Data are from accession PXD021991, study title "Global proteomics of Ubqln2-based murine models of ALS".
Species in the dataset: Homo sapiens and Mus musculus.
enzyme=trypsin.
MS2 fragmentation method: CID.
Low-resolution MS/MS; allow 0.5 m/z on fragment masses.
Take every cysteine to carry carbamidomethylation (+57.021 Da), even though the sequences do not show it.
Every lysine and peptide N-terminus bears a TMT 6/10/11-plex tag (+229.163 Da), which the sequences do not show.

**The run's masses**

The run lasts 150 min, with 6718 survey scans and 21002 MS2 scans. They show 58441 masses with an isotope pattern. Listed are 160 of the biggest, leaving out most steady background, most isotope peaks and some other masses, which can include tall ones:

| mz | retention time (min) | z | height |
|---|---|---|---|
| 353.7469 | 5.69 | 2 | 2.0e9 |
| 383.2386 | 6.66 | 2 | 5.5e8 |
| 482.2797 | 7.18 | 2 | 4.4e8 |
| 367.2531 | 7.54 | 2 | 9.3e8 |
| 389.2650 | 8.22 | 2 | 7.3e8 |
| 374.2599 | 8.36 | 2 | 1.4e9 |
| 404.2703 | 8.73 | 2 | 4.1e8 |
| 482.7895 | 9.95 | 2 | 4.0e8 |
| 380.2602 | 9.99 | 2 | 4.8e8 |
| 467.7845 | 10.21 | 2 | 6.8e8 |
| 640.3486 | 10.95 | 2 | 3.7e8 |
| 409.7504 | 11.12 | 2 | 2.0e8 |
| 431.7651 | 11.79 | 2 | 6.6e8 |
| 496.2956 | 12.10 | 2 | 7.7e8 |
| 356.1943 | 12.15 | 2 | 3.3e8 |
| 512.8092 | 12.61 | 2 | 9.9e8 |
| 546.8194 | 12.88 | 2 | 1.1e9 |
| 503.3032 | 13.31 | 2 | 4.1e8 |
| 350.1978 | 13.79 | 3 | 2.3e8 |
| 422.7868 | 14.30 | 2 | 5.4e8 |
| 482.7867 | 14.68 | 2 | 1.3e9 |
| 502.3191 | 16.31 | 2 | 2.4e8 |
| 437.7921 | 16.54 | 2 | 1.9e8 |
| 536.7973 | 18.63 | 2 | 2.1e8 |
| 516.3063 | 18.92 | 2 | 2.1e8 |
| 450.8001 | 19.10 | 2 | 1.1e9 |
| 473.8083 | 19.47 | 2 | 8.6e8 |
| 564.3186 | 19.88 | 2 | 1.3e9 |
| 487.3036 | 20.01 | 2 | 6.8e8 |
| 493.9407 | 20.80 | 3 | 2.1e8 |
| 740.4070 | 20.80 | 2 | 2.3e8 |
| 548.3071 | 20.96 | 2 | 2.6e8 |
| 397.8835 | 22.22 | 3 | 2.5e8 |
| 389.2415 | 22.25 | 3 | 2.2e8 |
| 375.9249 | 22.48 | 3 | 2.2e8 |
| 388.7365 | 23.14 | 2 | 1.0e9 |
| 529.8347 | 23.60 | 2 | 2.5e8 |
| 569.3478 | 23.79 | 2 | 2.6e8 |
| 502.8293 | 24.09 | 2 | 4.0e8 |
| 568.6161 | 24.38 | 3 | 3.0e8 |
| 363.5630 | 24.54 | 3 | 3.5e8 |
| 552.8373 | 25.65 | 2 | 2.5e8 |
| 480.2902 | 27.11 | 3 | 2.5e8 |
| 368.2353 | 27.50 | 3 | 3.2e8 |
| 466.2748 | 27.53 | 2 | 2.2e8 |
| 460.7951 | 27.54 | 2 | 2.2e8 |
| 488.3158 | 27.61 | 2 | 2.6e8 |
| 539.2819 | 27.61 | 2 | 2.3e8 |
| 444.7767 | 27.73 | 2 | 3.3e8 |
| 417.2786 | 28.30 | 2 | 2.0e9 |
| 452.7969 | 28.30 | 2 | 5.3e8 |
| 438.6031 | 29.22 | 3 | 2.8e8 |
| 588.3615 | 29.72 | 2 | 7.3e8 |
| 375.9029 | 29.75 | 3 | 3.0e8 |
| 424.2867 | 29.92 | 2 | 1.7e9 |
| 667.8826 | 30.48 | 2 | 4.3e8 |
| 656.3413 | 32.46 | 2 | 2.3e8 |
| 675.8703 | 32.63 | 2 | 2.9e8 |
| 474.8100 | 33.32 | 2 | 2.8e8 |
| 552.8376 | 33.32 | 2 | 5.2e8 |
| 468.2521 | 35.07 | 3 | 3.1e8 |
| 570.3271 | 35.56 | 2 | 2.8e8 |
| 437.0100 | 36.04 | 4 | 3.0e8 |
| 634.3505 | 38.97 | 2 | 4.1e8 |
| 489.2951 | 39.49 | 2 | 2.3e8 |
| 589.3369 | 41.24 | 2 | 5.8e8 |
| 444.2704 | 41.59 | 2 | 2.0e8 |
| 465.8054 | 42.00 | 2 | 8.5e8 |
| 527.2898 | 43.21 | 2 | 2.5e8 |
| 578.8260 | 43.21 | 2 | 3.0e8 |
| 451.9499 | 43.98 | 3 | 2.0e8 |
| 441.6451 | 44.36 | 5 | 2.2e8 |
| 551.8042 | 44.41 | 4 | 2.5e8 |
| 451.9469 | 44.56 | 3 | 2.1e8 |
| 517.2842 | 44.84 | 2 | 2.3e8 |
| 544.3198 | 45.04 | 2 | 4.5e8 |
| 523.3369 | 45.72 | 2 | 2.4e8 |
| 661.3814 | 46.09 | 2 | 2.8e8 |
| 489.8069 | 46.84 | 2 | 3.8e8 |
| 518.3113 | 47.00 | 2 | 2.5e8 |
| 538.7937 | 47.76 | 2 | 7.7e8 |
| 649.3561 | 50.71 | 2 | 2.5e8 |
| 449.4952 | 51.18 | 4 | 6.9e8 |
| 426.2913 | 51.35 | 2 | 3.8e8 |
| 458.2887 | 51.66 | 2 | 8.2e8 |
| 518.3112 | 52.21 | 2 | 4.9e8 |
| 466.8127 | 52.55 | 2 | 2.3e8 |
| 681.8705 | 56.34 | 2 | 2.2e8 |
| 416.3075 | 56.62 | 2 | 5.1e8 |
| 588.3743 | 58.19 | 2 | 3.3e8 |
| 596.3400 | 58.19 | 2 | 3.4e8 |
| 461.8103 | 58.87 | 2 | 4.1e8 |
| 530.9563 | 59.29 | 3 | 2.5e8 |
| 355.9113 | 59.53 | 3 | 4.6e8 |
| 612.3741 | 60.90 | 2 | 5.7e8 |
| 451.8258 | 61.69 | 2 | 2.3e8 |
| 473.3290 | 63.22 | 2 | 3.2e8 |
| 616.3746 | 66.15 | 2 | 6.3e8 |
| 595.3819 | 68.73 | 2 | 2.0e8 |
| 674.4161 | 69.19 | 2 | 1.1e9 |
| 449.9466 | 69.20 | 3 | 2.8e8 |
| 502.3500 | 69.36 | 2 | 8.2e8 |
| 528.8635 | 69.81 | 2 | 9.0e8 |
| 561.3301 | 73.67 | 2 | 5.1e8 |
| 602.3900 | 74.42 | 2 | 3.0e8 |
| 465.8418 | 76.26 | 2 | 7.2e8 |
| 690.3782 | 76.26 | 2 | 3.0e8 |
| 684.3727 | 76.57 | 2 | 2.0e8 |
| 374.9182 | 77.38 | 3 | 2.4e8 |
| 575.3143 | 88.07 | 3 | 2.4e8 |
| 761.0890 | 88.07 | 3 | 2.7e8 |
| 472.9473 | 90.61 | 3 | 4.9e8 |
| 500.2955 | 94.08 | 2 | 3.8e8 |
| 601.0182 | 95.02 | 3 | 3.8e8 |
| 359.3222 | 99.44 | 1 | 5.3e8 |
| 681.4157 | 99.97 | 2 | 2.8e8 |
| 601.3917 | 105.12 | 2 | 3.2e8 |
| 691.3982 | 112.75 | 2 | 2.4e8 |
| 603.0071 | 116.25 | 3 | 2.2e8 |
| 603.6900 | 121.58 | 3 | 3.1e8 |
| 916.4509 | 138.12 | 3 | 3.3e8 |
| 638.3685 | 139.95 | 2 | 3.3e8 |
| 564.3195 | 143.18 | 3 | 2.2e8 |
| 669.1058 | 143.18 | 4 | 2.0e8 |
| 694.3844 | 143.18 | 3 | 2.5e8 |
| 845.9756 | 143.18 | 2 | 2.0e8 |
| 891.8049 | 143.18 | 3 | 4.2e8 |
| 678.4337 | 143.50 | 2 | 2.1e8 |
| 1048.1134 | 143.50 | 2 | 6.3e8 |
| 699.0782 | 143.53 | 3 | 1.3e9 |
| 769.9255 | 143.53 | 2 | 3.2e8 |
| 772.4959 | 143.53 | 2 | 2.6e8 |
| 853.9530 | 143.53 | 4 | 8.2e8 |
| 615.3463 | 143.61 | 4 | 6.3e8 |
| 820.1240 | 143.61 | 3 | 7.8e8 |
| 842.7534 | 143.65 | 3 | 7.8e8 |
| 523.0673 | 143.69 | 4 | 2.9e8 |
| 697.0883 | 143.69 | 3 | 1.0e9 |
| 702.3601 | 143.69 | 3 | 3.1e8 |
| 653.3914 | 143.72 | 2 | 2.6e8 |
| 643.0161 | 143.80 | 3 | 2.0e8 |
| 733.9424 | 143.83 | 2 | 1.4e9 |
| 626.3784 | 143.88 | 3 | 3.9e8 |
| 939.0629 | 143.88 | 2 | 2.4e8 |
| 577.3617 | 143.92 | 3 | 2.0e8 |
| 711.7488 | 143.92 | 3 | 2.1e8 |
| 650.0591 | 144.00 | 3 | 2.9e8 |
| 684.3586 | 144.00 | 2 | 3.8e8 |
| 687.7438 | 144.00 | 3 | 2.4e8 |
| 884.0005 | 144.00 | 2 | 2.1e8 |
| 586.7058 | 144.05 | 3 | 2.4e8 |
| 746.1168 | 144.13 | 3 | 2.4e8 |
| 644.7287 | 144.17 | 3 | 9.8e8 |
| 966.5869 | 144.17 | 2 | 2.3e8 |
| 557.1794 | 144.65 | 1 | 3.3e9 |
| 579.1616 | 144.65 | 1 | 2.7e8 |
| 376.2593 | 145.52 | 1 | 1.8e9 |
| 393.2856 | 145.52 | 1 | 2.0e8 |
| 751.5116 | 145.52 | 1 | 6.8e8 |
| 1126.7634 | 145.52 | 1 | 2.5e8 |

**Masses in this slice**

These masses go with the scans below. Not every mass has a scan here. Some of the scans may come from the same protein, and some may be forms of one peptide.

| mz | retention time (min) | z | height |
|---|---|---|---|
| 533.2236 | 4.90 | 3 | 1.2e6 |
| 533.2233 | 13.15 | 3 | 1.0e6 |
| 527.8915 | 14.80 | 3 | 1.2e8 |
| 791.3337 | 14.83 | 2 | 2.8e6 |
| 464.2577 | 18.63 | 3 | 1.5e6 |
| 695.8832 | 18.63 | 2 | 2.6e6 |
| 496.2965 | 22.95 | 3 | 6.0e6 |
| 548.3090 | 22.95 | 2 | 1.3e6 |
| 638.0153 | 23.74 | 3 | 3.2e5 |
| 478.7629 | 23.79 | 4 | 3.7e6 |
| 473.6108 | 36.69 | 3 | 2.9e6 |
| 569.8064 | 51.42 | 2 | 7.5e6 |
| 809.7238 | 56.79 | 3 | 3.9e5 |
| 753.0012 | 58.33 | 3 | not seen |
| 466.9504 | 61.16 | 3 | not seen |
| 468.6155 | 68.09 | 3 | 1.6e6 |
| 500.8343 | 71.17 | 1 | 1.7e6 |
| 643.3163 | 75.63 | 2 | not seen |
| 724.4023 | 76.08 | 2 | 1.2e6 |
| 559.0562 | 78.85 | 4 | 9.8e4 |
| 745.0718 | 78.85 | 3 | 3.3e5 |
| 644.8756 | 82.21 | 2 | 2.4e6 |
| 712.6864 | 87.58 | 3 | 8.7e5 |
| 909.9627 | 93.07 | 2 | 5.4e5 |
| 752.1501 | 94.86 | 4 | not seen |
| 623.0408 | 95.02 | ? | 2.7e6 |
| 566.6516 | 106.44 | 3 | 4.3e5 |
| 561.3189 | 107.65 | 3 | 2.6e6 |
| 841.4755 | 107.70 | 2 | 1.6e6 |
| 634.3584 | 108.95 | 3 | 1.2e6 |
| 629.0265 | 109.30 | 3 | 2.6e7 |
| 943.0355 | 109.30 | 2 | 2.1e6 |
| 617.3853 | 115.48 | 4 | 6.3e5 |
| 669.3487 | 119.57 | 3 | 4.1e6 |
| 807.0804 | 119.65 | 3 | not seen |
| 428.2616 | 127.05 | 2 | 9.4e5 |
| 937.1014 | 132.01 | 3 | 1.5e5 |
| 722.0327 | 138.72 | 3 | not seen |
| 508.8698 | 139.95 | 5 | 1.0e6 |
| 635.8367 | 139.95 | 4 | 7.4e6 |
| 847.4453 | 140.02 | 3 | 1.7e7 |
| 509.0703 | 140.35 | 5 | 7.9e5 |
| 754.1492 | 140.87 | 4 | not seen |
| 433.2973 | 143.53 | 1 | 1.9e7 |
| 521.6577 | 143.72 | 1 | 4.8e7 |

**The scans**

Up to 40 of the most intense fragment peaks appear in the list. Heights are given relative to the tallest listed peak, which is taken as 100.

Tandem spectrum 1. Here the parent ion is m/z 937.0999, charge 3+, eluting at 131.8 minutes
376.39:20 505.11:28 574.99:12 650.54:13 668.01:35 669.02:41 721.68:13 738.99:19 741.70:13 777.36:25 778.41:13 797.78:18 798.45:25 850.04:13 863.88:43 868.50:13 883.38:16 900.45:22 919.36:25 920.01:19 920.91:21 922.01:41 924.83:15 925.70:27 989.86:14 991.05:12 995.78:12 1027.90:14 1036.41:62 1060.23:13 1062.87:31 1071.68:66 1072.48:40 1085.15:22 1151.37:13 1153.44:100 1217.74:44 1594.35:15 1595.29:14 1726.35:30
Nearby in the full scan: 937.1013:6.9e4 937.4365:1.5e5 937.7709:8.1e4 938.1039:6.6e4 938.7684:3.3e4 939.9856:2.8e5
Sequence: MTLSDPSEM[Oxidation]DELMSEEAYEK
Match confidence: 0.70
Not ruled out: MTLSDPSEMDELM[Oxidation]SEEAYEK 0.20
Same sequence; the site is what is uncertain.
Fragment matches (best match): 505.11 y2, 574.99 b3, 668.01 y3, 741.70 b11^2, 777.36 b5, 778.41 b5 13C, 797.78 b12^2, 863.88 b13^2, 868.50 y5, 924.83 y13^2, 1036.41 b16^2, 1071.68 b17^2, 1153.44 b18^2, 1217.74 b19^2, 1594.35 b12, 1595.29 b12 13C

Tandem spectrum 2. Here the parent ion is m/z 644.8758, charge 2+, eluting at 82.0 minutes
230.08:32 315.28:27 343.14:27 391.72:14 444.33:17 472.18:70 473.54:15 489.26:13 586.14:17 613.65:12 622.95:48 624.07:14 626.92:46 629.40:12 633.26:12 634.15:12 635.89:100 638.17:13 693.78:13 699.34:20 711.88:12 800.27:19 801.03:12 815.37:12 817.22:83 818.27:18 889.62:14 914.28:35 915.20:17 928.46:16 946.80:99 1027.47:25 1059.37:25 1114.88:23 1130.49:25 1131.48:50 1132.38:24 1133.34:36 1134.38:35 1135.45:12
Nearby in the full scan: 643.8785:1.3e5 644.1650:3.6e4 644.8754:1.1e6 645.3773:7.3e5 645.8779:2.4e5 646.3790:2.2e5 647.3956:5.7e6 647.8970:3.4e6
Sequence: LEGGLTGGLSR
Match confidence: 0.99
Fragment matches: 315.28 a1, 343.14 b1, 444.33 a2, 472.18 b2, 473.54 y10^2, 489.26 y5, 586.14 b4, 635.89 p-18^2, 699.34 b5, 800.27 b6, 817.22 y9, 818.27 y9 13C, 914.28 b8, 915.20 b8 13C, 928.46 y10-18, 1027.47 b9

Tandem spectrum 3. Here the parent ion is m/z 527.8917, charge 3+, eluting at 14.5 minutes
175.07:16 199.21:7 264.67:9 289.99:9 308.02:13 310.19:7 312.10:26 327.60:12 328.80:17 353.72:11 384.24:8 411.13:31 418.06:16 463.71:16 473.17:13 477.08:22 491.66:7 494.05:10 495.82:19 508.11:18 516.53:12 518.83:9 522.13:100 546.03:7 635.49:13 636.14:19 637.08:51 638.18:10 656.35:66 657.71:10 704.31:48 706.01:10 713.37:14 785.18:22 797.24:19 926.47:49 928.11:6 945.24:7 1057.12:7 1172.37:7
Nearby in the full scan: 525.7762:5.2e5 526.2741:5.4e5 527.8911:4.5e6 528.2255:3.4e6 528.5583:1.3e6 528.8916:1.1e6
Sequence: CSCCEMNVHR
Match confidence: 0.99
Fragment matches: 175.07 y1, 312.10 y2, 328.80 y5^2, 384.24 y6-18^2, 411.13 y3, 463.71 b5^2, 473.17 y7^2, 477.08 b2, 508.11 y4-17, 522.13 p-18^3, 636.14 b8^2, 637.08 b3, 638.18 b3 13C, 656.35 y5, 704.31 b9^2, 785.18 y6, 797.24 b4, 926.47 b5, 945.24 y7, 1057.12 b6

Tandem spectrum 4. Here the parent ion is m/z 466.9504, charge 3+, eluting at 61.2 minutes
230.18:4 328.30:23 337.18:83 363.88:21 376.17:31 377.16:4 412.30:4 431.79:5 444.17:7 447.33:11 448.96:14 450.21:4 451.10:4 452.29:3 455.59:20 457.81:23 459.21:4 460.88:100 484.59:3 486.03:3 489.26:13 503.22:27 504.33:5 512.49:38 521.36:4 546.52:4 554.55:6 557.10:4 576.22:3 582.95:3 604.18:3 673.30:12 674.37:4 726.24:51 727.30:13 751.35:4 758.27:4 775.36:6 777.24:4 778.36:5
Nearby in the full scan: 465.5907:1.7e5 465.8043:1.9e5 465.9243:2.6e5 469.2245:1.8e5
Sequence: GSSPPAPSLK
Match confidence: 0.99
Fragment matches: 328.30 b5^2, 337.18 y4^2, 363.88 b6^2 or y5-18^2, 376.17 y1, 377.16 y1 13C, 455.59 b8^2, 460.88 p-18^3, 489.26 y2, 503.22 b9-18^2, 512.49 b9^2, 576.22 y3, 673.30 y4, 674.37 y4 13C, 726.24 b6, 727.30 b6 13C

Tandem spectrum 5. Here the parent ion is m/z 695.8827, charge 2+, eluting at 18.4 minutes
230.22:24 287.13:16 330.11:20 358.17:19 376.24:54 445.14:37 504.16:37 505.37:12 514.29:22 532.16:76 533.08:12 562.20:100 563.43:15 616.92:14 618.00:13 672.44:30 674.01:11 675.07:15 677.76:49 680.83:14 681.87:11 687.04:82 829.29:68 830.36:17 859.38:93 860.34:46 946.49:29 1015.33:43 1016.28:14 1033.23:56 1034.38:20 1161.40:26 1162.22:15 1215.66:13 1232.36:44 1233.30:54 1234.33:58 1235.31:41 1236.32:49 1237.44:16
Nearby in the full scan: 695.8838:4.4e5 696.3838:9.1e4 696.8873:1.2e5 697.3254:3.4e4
Sequence: GASSPAEGEK
Match confidence: 0.99
Fragment matches: 287.13 b1, 330.11 a2, 358.17 b2 or y1-18, 376.24 y1, 445.14 b3, 504.16 a4, 514.29 b4-18, 532.16 b4, 533.08 b4 13C, 562.20 y3, 687.04 p-18^2, 829.29 b7, 830.36 b7 13C, 859.38 y6, 860.34 y6 13C, 946.49 y7, 1015.33 b9, 1016.28 b9 13C, 1033.23 y8, 1034.38 y8 13C

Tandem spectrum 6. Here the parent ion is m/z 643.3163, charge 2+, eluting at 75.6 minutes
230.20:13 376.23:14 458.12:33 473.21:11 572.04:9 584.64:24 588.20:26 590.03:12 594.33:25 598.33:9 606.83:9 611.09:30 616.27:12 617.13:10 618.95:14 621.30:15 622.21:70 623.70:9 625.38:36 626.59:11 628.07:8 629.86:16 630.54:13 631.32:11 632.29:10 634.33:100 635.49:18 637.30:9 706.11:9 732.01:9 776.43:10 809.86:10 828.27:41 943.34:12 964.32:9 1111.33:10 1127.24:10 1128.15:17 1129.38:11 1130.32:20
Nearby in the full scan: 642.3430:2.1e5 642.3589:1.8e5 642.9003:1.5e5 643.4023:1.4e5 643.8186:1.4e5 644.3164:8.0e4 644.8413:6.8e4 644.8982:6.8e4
Sequence: LDNCTMFR
Match confidence: 0.99
Fragment matches: 458.12 b2, 572.04 b3, 634.33 p-18^2, 828.27 y6, 943.34 y7, 964.32 b6, 1111.33 b7

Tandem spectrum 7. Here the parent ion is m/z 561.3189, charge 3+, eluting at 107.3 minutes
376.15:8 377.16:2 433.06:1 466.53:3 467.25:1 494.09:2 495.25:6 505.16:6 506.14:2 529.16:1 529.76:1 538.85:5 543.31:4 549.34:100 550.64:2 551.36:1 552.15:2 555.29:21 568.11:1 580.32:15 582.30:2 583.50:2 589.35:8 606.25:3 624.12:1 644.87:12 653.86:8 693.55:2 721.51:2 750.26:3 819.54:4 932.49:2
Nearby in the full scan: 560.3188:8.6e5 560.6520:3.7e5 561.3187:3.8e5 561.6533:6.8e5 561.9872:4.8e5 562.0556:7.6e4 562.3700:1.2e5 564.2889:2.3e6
Sequence: YPDTLLGSTEK
Match confidence: 0.99
Fragment matches: 376.15 y1, 377.16 y1 13C, 495.25 b7^2, 505.16 y2, 506.14 y2 13C, 538.85 b8^2, 555.29 p-18^3, 580.32 b9-18^2, 606.25 y3, 644.87 b10-18^2, 653.86 b10^2, 750.26 y5, 819.54 b5

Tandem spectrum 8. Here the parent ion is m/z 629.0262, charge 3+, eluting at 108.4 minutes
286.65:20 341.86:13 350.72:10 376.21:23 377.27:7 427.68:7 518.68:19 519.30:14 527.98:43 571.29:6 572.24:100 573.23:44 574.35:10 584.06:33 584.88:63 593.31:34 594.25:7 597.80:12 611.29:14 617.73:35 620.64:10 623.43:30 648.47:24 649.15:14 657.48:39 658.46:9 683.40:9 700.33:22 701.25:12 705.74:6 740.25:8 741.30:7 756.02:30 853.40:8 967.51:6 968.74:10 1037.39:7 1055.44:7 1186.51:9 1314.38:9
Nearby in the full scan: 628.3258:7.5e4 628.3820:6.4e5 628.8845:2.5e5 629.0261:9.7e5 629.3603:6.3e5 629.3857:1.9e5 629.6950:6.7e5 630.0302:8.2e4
Sequence: GPAGVELNSMQPVK
Match confidence: 0.99
Fragment matches: 286.65 y3^2, 350.72 y4^2, 376.21 y1, 377.27 y1 13C, 427.68 b7^2, 518.68 b9-18^2, 527.98 b9^2, 572.24 y3, 593.31 b10^2, 611.29 b5, 648.47 b11-18^2, 657.48 b11^2, 683.40 y4-17, 700.33 y4, 701.25 y4 13C, 705.74 b12^2, 740.25 b6, 853.40 b7, 967.51 b8, 1037.39 b9-17

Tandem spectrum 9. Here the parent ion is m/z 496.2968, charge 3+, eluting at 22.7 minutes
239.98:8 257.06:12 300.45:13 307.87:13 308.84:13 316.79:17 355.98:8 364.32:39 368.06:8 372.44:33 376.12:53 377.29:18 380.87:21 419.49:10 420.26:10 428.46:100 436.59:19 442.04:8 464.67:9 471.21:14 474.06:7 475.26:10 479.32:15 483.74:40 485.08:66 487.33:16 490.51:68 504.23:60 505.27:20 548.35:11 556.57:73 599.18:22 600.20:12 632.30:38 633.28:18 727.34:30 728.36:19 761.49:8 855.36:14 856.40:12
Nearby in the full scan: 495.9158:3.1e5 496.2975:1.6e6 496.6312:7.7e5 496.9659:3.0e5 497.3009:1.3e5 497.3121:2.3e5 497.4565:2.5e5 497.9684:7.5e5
Sequence: LQQQQQQK
Match confidence: 0.99
Fragment matches: 316.79 y3^2, 364.32 b4^2, 376.12 y1, 377.29 y1 13C, 380.87 y4^2, 428.46 b5^2, 471.21 b2, 490.51 p-18^3, 504.23 y2, 505.27 y2 13C, 556.57 b7^2, 599.18 b3, 632.30 y3, 633.28 y3 13C, 727.34 b4, 855.36 b5

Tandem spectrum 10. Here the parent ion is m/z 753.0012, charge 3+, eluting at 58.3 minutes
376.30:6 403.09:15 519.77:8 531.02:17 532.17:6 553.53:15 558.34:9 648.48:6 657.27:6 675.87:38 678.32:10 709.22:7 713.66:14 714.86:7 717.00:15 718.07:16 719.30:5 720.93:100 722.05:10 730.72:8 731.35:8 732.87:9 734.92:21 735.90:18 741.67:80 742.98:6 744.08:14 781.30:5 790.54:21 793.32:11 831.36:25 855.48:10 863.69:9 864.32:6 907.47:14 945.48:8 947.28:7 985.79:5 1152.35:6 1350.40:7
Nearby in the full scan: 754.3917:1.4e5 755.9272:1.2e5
Sequence: GAGSSEINCNMNDFQNNR
Match confidence: 0.99
Fragment matches: 403.09 y3, 519.77 y8^2, 531.02 y4, 532.17 y4 13C, 553.53 b9^2, 675.87 b11^2, 678.32 y5, 713.66 y11^2, 718.07 b6, 732.87 b12^2, 781.30 b13-18^2, 790.54 b13^2, 793.32 y6, 831.36 b7, 863.69 b14^2, 907.47 y7, 945.48 b8, 985.79 y17^2, 1152.35 y9, 1350.40 b11

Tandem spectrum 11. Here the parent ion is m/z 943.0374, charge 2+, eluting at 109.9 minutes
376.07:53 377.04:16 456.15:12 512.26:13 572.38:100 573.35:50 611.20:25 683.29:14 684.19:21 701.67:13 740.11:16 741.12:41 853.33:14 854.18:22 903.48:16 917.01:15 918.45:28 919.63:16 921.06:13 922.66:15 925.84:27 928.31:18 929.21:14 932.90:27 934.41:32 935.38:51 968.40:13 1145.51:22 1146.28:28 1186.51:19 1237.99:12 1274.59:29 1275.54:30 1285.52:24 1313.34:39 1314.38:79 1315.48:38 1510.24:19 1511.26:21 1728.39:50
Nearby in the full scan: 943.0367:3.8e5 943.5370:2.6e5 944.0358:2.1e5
Same neutral mass as scan 8, in a different charge state, but 2 min later. Shared peaks include scan 8's b5, b6, b7, y1 and y3.
Sequence: GPAGVELNSMQPVK
Match confidence: 0.99
Fragment matches: 376.07 y1, 377.04 y1 13C, 512.26 b4, 572.38 y3, 573.35 y3 13C, 611.20 b5, 683.29 y4-17, 740.11 b6, 853.33 b7, 918.45 y6, 919.63 y6 13C, 934.41 p-18^2, 1145.51 y8, 1274.59 y9, 1285.52 a11, 1313.34 b11

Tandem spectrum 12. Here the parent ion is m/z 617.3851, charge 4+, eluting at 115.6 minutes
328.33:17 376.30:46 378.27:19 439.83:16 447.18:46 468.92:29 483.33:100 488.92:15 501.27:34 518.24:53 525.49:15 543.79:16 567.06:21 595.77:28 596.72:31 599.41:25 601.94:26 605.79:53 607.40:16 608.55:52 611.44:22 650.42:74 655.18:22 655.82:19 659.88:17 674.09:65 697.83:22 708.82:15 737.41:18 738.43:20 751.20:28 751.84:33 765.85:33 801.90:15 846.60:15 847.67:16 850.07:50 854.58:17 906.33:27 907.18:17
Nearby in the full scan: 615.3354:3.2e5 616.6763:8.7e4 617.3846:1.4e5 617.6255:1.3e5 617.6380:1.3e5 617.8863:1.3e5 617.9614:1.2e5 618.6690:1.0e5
Sequence: KPAPLPSPGLGGPALHAAK
Match confidence: 0.99
Fragment matches: 328.33 y4^2, 376.30 y1, 378.27 b3^2, 447.18 y2, 468.92 y7^2 or y13^3, 483.33 b5^2, 501.27 y14^3 or y3-17, 518.24 y3, 655.18 y4, 674.09 b17^3, 697.83 b18^3, 708.82 b10^2, 737.41 b11^2 or b3-18, 738.43 b3-17, 751.84 y14^2, 765.85 b12^2, 850.07 b14^2, 906.33 b15^2

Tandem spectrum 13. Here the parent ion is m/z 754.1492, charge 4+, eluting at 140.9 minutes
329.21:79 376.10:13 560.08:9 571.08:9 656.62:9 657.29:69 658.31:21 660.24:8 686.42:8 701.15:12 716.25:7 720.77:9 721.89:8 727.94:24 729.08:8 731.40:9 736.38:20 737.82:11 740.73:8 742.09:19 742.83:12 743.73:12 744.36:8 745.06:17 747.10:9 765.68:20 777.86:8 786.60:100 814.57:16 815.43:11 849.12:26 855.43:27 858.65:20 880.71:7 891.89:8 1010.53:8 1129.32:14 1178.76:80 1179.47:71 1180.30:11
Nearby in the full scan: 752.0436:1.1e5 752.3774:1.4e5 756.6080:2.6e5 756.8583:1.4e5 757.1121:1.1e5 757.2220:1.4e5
Sequence: QPSAESGLAAETSAVSQDLEGVPPSK
Match confidence: 0.60
Fragment matches: 329.21 y4^2, 376.10 y1, 560.08 y3, 657.29 y4, 658.31 y4 13C, 686.42 b12^2, 720.77 b13-18^2, 742.09 b5, 742.83 y12^2, 765.68 b14^2, 858.65 b16^2, 1129.32 b21^2, 1178.76 b22^2

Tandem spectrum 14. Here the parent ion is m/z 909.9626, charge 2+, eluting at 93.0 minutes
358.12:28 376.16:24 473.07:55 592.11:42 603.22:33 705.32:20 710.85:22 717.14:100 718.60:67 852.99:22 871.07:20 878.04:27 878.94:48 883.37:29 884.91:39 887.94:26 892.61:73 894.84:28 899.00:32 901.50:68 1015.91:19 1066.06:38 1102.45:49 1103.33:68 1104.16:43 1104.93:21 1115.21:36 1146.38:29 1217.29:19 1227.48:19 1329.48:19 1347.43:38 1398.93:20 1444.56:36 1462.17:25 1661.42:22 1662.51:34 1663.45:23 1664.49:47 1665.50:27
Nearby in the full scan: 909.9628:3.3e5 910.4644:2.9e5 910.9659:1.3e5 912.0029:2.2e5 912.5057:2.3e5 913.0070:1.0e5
Sequence: QDEDSYFLSEK
Match confidence: 0.99
Fragment matches: 358.12 b1, 376.16 y1, 473.07 b2, 592.11 y3, 705.32 y4, 717.14 b4, 1102.45 y7, 1217.29 y8, 1227.48 b8, 1329.48 y9-17, 1444.56 y10-17

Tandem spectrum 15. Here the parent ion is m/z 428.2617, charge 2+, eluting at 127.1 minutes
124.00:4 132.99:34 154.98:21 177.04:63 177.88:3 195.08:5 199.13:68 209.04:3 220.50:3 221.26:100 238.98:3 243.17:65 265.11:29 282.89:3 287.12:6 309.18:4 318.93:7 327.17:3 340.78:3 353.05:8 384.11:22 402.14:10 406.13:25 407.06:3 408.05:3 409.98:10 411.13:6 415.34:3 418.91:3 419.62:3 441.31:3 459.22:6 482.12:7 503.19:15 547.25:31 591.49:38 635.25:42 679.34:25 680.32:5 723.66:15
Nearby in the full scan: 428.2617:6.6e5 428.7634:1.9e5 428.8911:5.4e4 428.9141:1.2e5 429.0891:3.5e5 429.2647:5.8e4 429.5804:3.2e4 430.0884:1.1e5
Sequence: unassigned

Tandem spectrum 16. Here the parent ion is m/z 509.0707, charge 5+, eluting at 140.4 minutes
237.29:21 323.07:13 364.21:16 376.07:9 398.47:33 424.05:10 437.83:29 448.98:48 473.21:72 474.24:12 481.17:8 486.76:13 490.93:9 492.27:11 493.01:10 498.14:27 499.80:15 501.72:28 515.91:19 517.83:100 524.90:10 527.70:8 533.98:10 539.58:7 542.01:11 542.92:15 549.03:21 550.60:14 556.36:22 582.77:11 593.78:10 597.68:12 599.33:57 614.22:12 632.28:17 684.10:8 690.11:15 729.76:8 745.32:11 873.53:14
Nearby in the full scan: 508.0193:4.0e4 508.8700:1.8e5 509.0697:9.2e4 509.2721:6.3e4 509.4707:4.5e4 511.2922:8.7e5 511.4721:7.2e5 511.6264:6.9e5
Sequence: EWSLESSPAQNWTPPQPK as its M+1 isotope
Match confidence: 0.90
Fragment matches: 237.29 y2^2, 376.07 y1, 398.47 y5^2, 448.98 y6^2, 473.21 y2, 474.24 y2 13C, 542.01 y7^2, 614.22 b3-18, 632.28 b3, 729.76 b11^2, 745.32 b4, 873.53 b13^2

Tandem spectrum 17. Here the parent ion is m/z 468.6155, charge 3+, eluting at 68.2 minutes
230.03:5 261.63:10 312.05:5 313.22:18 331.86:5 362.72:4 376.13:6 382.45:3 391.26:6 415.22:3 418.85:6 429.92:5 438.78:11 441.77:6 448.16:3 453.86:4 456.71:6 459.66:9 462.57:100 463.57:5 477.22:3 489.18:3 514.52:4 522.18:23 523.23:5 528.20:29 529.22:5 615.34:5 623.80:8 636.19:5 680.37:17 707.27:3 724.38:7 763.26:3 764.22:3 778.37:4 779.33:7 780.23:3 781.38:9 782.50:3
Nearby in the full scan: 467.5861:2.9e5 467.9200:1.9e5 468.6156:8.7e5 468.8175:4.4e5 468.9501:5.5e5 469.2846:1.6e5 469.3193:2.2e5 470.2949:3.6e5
Sequence: ANLPVGTPIHR
Match confidence: 0.99
Fragment matches: 261.63 y4^2, 313.22 b4^2, 391.26 b6^2, 415.22 b2, 438.78 y8^2, 441.77 b7^2, 462.57 p-18^3, 522.18 y4, 523.23 y4 13C, 528.20 b3, 529.22 b3 13C, 615.34 b10^2, 680.37 y6, 724.38 b5, 779.33 y7, 780.23 y7 13C, 781.38 b6, 782.50 b6 13C

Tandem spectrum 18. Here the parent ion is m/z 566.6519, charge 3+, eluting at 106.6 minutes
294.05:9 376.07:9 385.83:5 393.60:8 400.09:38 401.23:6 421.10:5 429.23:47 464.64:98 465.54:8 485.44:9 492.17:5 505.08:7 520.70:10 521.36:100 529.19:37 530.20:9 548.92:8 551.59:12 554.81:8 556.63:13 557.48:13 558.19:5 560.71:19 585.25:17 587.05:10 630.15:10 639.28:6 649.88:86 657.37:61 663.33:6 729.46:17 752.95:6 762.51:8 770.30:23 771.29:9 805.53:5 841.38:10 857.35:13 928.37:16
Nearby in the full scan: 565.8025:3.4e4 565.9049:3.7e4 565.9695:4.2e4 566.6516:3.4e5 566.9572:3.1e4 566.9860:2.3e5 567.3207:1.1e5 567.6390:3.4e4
Sequence: LSEAVGAALQEPQR
Match confidence: 0.99
Fragment matches: 385.83 y6^2, 393.60 b6^2, 400.09 y3, 401.23 y3 13C, 421.10 y7^2, 429.23 b7^2, 464.64 b8^2, 485.44 y9^2, 521.36 b9^2, 529.19 y4, 530.20 y4 13C, 560.71 p-18^3, 585.25 b10^2, 630.15 b4, 639.28 y5-18, 649.88 b11^2, 657.37 y5, 729.46 b5, 762.51 b13^2, 770.30 y6, 771.29 y6 13C, 841.38 y7, 857.35 b7, 928.37 b8

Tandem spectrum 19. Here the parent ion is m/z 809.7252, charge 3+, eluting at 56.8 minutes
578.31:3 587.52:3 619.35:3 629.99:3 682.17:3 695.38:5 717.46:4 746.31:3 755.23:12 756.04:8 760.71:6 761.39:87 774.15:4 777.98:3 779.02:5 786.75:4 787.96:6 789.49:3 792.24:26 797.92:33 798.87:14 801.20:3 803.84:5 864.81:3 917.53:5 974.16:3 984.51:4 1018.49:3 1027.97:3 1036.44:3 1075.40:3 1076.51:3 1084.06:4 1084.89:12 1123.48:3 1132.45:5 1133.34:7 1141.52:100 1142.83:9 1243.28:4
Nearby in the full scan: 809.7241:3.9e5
Sequence: unassigned

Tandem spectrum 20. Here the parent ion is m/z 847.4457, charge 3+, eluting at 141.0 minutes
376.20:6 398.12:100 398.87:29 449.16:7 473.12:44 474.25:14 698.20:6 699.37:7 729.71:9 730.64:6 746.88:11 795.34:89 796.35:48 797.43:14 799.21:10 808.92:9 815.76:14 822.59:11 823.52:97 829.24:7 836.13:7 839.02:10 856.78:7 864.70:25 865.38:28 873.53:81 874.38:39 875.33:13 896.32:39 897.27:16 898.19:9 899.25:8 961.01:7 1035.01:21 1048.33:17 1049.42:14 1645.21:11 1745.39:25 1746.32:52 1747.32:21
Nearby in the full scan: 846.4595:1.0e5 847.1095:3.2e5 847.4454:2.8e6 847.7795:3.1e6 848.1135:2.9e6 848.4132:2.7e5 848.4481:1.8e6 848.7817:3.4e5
Sequence: EWSLESSPAQNWTPPQPK
Match confidence: 0.99
Fragment matches: 376.20 y1, 398.12 y5^2, 449.16 y6^2, 473.12 y2, 474.25 y2 13C, 729.71 b11^2, 746.88 y11^2, 795.34 y5, 796.35 y5 13C, 822.59 b12^2, 864.70 b13-18^2 or b13-17^2, 873.53 b13^2, 896.32 y6, 897.27 y6 13C, 1048.33 b7, 1049.42 b7 13C

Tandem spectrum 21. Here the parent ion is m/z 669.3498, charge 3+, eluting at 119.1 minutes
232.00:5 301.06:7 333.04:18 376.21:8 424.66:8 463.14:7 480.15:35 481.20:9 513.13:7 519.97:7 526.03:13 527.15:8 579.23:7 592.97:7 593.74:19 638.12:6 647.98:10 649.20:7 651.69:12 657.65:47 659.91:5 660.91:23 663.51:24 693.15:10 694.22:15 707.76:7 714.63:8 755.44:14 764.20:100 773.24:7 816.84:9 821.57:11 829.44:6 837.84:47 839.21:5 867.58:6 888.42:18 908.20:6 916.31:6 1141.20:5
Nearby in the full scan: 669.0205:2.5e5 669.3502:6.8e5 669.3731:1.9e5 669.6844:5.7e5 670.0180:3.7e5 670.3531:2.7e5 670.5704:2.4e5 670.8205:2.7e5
Sequence: APGAPATADGFQNVFTGR
Match confidence: 0.99
Fragment matches: 232.00 y2, 301.06 b1, 333.04 y3, 463.14 y4-17, 480.15 y4, 481.20 y4 13C, 513.13 y9^2, 519.97 b10^2, 526.03 b4, 579.23 y5, 593.74 b11^2, 657.65 b12^2, 663.51 p-18^3, 693.15 y6, 694.22 b6, 714.63 b13^2, 764.20 b14^2, 821.57 y7, 837.84 b15^2, 888.42 b16^2, 916.31 b17^2

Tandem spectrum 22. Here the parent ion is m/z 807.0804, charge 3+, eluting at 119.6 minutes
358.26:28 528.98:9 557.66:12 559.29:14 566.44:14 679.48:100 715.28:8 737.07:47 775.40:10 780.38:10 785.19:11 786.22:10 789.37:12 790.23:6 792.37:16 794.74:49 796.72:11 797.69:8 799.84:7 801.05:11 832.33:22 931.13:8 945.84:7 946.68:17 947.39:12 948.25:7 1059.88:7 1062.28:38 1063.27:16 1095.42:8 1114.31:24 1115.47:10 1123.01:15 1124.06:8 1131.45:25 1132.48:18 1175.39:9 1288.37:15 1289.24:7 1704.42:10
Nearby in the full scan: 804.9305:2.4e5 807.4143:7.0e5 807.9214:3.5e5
Sequence: AVETSDDDLIPFGDRPTVSR
Match confidence: 0.99
Fragment matches: 358.26 y6^2, 528.98 b3, 557.66 y10-17^2 or y10-18^2, 559.29 y5, 566.44 y10^2, 679.48 y12^2, 715.28 y6, 737.07 y13^2, 794.74 y14^2, 801.05 p-18^3, 832.33 b6, 931.13 b15^2, 945.84 y17^2, 947.39 b7, 948.25 b7 13C, 1059.88 y19^2, 1062.28 b8, 1063.27 b8 13C, 1123.01 b19^2, 1131.45 y10, 1132.48 y10 13C, 1175.39 b9, 1288.37 b10, 1289.24 b10 13C

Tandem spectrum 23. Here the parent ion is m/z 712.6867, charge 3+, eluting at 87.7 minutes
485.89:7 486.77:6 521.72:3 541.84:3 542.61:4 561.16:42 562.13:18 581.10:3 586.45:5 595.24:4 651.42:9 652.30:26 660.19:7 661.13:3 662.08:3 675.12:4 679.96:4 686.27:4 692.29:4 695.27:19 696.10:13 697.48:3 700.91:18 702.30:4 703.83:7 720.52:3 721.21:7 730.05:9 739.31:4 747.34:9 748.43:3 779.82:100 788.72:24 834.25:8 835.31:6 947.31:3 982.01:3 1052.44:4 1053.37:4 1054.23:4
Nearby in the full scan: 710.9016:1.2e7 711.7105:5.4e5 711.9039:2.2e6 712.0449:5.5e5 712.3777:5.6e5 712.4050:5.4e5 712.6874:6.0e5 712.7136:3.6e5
Sequence: NAEMAQVSEISSVPSSDR
Match confidence: 0.90
Fragment matches: 561.16 y5, 562.13 y5 13C, 595.24 b9^2, 652.30 b10^2, 660.19 y6, 661.13 y6 13C, 675.12 b4, 695.27 b11^2, 730.05 b12-18^2 or y7-17, 747.34 y7, 748.43 y7 13C, 779.82 b13-18^2, 788.72 b13^2, 834.25 y8, 947.31 y9

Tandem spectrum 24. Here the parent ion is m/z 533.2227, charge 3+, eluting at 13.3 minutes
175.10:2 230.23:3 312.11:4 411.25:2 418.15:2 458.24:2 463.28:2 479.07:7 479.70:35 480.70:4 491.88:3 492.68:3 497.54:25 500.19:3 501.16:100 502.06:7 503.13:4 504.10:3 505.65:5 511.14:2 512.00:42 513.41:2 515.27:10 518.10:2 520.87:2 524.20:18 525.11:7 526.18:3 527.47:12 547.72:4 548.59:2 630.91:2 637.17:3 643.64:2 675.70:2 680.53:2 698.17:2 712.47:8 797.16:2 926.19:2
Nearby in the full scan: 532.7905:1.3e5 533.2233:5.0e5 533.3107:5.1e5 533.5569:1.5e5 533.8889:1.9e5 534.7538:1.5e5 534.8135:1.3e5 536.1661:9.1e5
Relative to scan 3, the neutral mass is about 15.99 Da heavier. Recurring here: scan 3's b3, b4, b5, y1, y2 and y3. Moved by the same mass, divided by the ion's charge: scan 3's b9^2 to 712.47.
Sequence: CSCCEM[Oxidation]NVHR
Match confidence: 0.90
Fragment matches: 175.10 y1, 312.11 y2, 411.25 y3, 527.47 p-18^3, 637.17 b3, 643.64 b8^2, 712.47 b9^2, 797.16 b4, 926.19 b5

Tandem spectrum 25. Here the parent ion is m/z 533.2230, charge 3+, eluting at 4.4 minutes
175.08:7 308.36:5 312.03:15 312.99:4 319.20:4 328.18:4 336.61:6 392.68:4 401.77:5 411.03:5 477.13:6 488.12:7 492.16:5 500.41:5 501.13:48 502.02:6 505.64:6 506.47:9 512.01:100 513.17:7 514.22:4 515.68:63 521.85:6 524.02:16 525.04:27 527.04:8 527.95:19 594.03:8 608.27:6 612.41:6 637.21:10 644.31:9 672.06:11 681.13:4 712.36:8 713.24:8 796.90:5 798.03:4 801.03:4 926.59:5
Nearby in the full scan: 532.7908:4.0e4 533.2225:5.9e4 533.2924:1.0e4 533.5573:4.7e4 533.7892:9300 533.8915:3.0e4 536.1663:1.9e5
Same precursor as scan 24, but 9 min earlier. Recurring here: scan 24's b3, b9^2, y1, y2 and y3.
Sequence: CSCCEM[Oxidation]NVHR
Match confidence: 0.99
Fragment matches: 175.08 y1, 312.03 y2, 336.61 y5^2, 411.03 y3, 477.13 b2, 525.04 y4, 527.95 b6-18^2, 594.03 b7^2, 637.21 b3, 672.06 y5, 712.36 b9^2

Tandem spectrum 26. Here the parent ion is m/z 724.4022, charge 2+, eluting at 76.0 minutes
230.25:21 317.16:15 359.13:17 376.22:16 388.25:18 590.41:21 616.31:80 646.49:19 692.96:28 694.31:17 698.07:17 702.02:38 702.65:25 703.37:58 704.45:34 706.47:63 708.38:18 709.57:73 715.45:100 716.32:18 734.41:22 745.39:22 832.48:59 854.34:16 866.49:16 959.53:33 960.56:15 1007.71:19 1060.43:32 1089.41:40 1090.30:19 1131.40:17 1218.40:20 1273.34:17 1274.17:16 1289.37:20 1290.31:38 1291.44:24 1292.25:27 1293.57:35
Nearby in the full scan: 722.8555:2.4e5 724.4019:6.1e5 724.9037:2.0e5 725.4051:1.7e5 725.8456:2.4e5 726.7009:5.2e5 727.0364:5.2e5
Sequence: SATTLEQEIAR
Match confidence: 0.99
Fragment matches: 317.16 b1, 359.13 y3, 388.25 b2, 590.41 b4, 616.31 y5, 703.37 b5, 704.45 b5 13C, 715.45 p-18^2, 745.39 y6, 832.48 b6, 959.53 y8, 960.56 b7, 1060.43 y9, 1089.41 b8, 1090.30 b8 13C

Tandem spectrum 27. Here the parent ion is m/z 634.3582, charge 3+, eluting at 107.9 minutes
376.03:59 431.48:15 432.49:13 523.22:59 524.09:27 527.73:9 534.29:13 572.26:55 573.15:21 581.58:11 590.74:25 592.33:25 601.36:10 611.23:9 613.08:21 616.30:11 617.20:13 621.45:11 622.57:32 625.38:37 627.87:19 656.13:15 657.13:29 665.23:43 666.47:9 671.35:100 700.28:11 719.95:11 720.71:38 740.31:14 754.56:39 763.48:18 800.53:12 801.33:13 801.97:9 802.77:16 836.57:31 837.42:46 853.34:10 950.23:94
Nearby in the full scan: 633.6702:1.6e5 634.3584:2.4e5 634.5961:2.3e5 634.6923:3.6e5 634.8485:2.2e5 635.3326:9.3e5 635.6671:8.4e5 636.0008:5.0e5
Relative to scan 11, this peptide measures about 15.99 Da heavier. The peaks in common include scan 11's b5, b6, b7, y1 and y3.
Sequence: GPAGVELNSM[Oxidation]QPVK
Match confidence: 0.90
Fragment matches: 376.03 y1, 527.73 b9^2, 572.26 y3, 573.15 y3 13C, 581.58 y8^2, 592.33 b10-18^2, 601.36 b10^2, 611.23 b5, 665.23 b11^2, 700.28 y4, 740.31 b6, 754.56 b13-18^2, 763.48 b13^2, 853.34 b7

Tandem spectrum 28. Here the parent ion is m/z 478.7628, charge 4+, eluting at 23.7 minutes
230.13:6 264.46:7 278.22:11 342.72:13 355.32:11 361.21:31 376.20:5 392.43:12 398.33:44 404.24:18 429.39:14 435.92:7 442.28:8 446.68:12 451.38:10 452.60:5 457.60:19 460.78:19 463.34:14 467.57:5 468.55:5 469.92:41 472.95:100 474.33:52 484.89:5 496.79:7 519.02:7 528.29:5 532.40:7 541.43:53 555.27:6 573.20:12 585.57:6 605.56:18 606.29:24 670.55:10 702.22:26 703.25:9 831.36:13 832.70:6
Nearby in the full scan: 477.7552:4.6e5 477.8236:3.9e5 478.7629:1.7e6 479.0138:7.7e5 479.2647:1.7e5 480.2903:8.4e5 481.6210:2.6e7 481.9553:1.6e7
Sequence: QNTEEHSLRDPK
Match confidence: 0.99
Fragment matches: 361.21 y7^3, 376.20 y1, 404.24 y8^3, 429.39 y5^2, 472.95 y6^2, 474.33 p-18^4, 484.89 b6^2, 528.29 b7^2, 532.40 y7-18^2, 541.43 y7^2, 555.27 b3-18, 573.20 b3, 606.29 y8^2, 670.55 y9^2, 702.22 b4, 703.25 b4 13C, 831.36 b5

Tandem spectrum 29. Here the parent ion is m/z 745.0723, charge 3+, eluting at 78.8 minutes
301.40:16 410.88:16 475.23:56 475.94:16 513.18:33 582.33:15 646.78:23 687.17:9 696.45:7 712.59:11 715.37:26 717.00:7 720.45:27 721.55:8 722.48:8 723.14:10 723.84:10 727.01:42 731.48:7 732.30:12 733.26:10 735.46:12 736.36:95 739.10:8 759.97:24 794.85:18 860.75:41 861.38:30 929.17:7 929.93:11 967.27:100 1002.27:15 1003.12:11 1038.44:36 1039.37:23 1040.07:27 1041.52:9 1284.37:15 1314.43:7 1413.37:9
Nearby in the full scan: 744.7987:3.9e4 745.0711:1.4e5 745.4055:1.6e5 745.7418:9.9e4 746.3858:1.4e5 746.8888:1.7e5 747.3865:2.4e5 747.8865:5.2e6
Sequence: APDMAPEEVDESKK
Match confidence: 0.99
Fragment matches: 301.40 b1, 410.88 y3^2, 513.18 b3, 582.33 y6^2, 646.78 y7^2, 715.37 b5, 739.10 p-18^3, 759.97 y9^2, 860.75 y11^2, 929.93 b13^2, 967.27 y13^2, 1284.37 b10, 1413.37 b11

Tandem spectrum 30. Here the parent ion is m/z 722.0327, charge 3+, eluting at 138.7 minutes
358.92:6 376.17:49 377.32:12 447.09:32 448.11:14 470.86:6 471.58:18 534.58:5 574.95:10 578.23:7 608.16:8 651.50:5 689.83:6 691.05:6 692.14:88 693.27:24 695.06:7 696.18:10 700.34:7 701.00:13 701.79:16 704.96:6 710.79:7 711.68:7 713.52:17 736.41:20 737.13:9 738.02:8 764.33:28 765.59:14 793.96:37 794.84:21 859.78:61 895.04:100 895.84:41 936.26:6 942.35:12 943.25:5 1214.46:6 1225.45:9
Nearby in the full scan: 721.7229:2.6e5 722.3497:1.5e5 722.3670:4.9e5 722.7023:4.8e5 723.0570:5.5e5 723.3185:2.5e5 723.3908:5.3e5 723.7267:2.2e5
Sequence: GYTAQGEMFSVADMAK
Match confidence: 0.90
Fragment matches: 376.17 y1, 377.32 y1 13C, 447.09 y2, 578.23 y3, 651.50 b10^2, 692.14 b11-18^2, 701.00 b11^2, 736.41 b12^2, 764.33 y5, 793.96 b13^2, 859.78 b14^2, 895.04 b15^2, 936.26 b7, 1214.46 b9

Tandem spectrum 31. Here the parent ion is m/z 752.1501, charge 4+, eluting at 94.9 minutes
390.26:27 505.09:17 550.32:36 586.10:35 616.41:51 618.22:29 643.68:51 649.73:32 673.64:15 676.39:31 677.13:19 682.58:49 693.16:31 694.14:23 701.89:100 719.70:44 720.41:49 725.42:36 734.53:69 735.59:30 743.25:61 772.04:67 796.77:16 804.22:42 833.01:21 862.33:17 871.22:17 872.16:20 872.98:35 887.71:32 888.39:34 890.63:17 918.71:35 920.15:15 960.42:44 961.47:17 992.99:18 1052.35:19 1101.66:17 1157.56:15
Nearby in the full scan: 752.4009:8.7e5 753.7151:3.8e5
Sequence: ATGPETAGGGAAGGGGGYRPIIQSPGYK
Match confidence: 0.90
Fragment matches: 616.41 y9^2, 693.16 y4, 833.01 y13^2, 888.39 b19^2, 918.71 y16^2, 992.99 b21^2, 1101.66 y22-18^2, 1157.56 b24^2

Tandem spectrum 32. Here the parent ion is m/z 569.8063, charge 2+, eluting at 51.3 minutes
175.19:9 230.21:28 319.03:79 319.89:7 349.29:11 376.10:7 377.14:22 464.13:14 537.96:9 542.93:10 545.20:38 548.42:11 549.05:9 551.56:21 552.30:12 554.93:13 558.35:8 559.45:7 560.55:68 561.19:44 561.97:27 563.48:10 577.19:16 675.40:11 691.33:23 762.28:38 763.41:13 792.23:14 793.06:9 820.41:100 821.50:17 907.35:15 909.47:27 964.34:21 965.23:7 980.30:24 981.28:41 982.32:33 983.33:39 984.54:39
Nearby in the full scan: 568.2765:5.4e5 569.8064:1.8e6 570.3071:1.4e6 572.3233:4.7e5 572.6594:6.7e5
Sequence: FSLNESGR
Match confidence: 0.99
Fragment matches: 319.03 y3, 377.14 b1, 464.13 b2, 560.55 p-18^2, 577.19 b3, 691.33 b4, 762.28 y7, 763.41 y7 13C, 820.41 b5, 821.50 b5 13C, 907.35 b6, 964.34 b7, 965.23 b7 13C

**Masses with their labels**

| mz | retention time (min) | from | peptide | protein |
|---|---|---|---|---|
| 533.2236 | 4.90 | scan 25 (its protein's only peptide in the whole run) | CSCCEM[Oxidation]NVHR | Prkcg (rests on one peptide) |
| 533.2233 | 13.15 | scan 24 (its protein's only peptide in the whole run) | CSCCEM[Oxidation]NVHR | Prkcg (rests on one peptide) |
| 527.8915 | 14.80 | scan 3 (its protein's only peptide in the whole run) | CSCCEMNVHR | Prkcg (rests on one peptide) |
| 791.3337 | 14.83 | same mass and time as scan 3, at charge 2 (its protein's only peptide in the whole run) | CSCCEMNVHR | Prkcg (rests on one peptide) |
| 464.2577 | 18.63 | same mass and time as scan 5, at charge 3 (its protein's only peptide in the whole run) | GASSPAEGEK | Kcnq3 (rests on one peptide) |
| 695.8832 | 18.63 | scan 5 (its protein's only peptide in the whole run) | GASSPAEGEK | Kcnq3 (rests on one peptide) |
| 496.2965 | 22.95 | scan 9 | LQQQQQQK | Fmn2 (or a close relative) |
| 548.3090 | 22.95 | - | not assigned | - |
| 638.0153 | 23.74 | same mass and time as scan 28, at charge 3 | QNTEEHSLRDPK | Slc39a12 |
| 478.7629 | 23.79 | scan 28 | QNTEEHSLRDPK | Slc39a12 |
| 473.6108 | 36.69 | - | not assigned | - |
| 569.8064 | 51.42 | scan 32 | FSLNESGR | Sacs |
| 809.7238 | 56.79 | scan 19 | not assigned | - |
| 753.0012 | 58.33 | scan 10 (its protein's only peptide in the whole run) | GAGSSEINCNMNDFQNNR | Vps13d (rests on one peptide) |
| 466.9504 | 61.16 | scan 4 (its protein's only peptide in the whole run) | GSSPPAPSLK | Sorl1 (rests on one peptide) |
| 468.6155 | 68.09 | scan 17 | ANLPVGTPIHR | Slc18a3 |
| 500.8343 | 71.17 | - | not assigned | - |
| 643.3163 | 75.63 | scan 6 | LDNCTMFR | Sacs |
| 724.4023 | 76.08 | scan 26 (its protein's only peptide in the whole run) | SATTLEQEIAR | Dnajc17 (rests on one peptide) |
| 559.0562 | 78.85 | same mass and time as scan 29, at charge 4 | APDMAPEEVDESKK | Ppp1r9b |
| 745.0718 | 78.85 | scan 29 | APDMAPEEVDESKK | Ppp1r9b |
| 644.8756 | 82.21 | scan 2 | LEGGLTGGLSR | Fmn2 |
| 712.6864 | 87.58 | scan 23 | NAEMAQVSEISSVPSSDR | Sacs |
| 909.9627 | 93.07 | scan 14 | QDEDSYFLSEK | Slc39a12 |
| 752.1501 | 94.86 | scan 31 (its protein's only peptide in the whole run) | ATGPETAGGGAAGGGGGYRPIIQSPGYK | Prr12 (rests on one peptide) |
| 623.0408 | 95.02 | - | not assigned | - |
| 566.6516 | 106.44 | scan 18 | LSEAVGAALQEPQR | Slc18a3 |
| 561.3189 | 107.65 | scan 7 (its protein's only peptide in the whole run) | YPDTLLGSTEK | Kcnd3 (rests on one peptide) |
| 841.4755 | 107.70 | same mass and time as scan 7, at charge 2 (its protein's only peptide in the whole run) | YPDTLLGSTEK | Kcnd3 (rests on one peptide) |
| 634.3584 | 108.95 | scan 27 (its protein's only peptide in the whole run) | GPAGVELNSM[Oxidation]QPVK | Slc2a3 (rests on one peptide) |
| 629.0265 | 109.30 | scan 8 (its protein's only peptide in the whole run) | GPAGVELNSMQPVK | Slc2a3 (rests on one peptide) |
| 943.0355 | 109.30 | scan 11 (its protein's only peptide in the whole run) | GPAGVELNSMQPVK | Slc2a3 (rests on one peptide) |
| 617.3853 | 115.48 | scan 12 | KPAPLPSPGLGGPALHAAK | Bcl11b |
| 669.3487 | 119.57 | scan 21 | APGAPATADGFQNVFTGR | Fmn2 |
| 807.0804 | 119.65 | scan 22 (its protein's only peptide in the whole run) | AVETSDDDLIPFGDRPTVSR | Rc3h1 (rests on one peptide) |
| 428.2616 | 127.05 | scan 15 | not assigned | - |
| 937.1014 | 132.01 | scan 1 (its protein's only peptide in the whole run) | MTLSDPSEM[Oxidation]DELMSEEAYEK (site uncertain) | Gcsh (rests on one peptide) |
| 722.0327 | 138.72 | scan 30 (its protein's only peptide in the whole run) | GYTAQGEMFSVADMAK | Actmap (rests on one peptide) |
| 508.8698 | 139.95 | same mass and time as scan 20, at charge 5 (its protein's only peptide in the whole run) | EWSLESSPAQNWTPPQPK | Arfgap1 (rests on one peptide) |
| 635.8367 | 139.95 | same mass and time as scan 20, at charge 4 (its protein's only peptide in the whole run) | EWSLESSPAQNWTPPQPK | Arfgap1 (rests on one peptide) |
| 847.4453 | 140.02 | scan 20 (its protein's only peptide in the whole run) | EWSLESSPAQNWTPPQPK | Arfgap1 (rests on one peptide) |
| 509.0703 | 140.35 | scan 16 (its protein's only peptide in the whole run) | EWSLESSPAQNWTPPQPK as its M+1 isotope | Arfgap1 (rests on one peptide) |
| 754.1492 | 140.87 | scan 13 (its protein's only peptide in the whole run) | QPSAESGLAAETSAVSQDLEGVPPSK (uncertain) | Bcl7a, if the peptide is right (rests on one peptide) |
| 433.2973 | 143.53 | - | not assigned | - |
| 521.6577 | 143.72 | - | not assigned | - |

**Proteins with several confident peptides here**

- Scans 2, 9 and 21: 3 peptides of Formin-2 (Fmn2, Q9JL04). These scans cover residues 201-208, 448-458 and 500-517 of its 1578 residues. 1 of the peptides could also come from a close relative.
- Scans 6, 23 and 32: 3 peptides of Sacsin (Sacs, Q9JLC8). These scans cover residues 1834-1841, 2694-2701 and 2706-2723 of its 4582 residues.
- Scans 14 and 28: 2 peptides of Zinc transporter ZIP12 (Slc39a12, Q5FWH7). These scans cover residues 151-161 and 278-289 of its 689 residues.
- Scans 17 and 18: 2 peptides of Vesicular acetylcholine transporter (Slc18a3, O35304). These scans cover residues 17-30 and 274-284 of its 530 residues.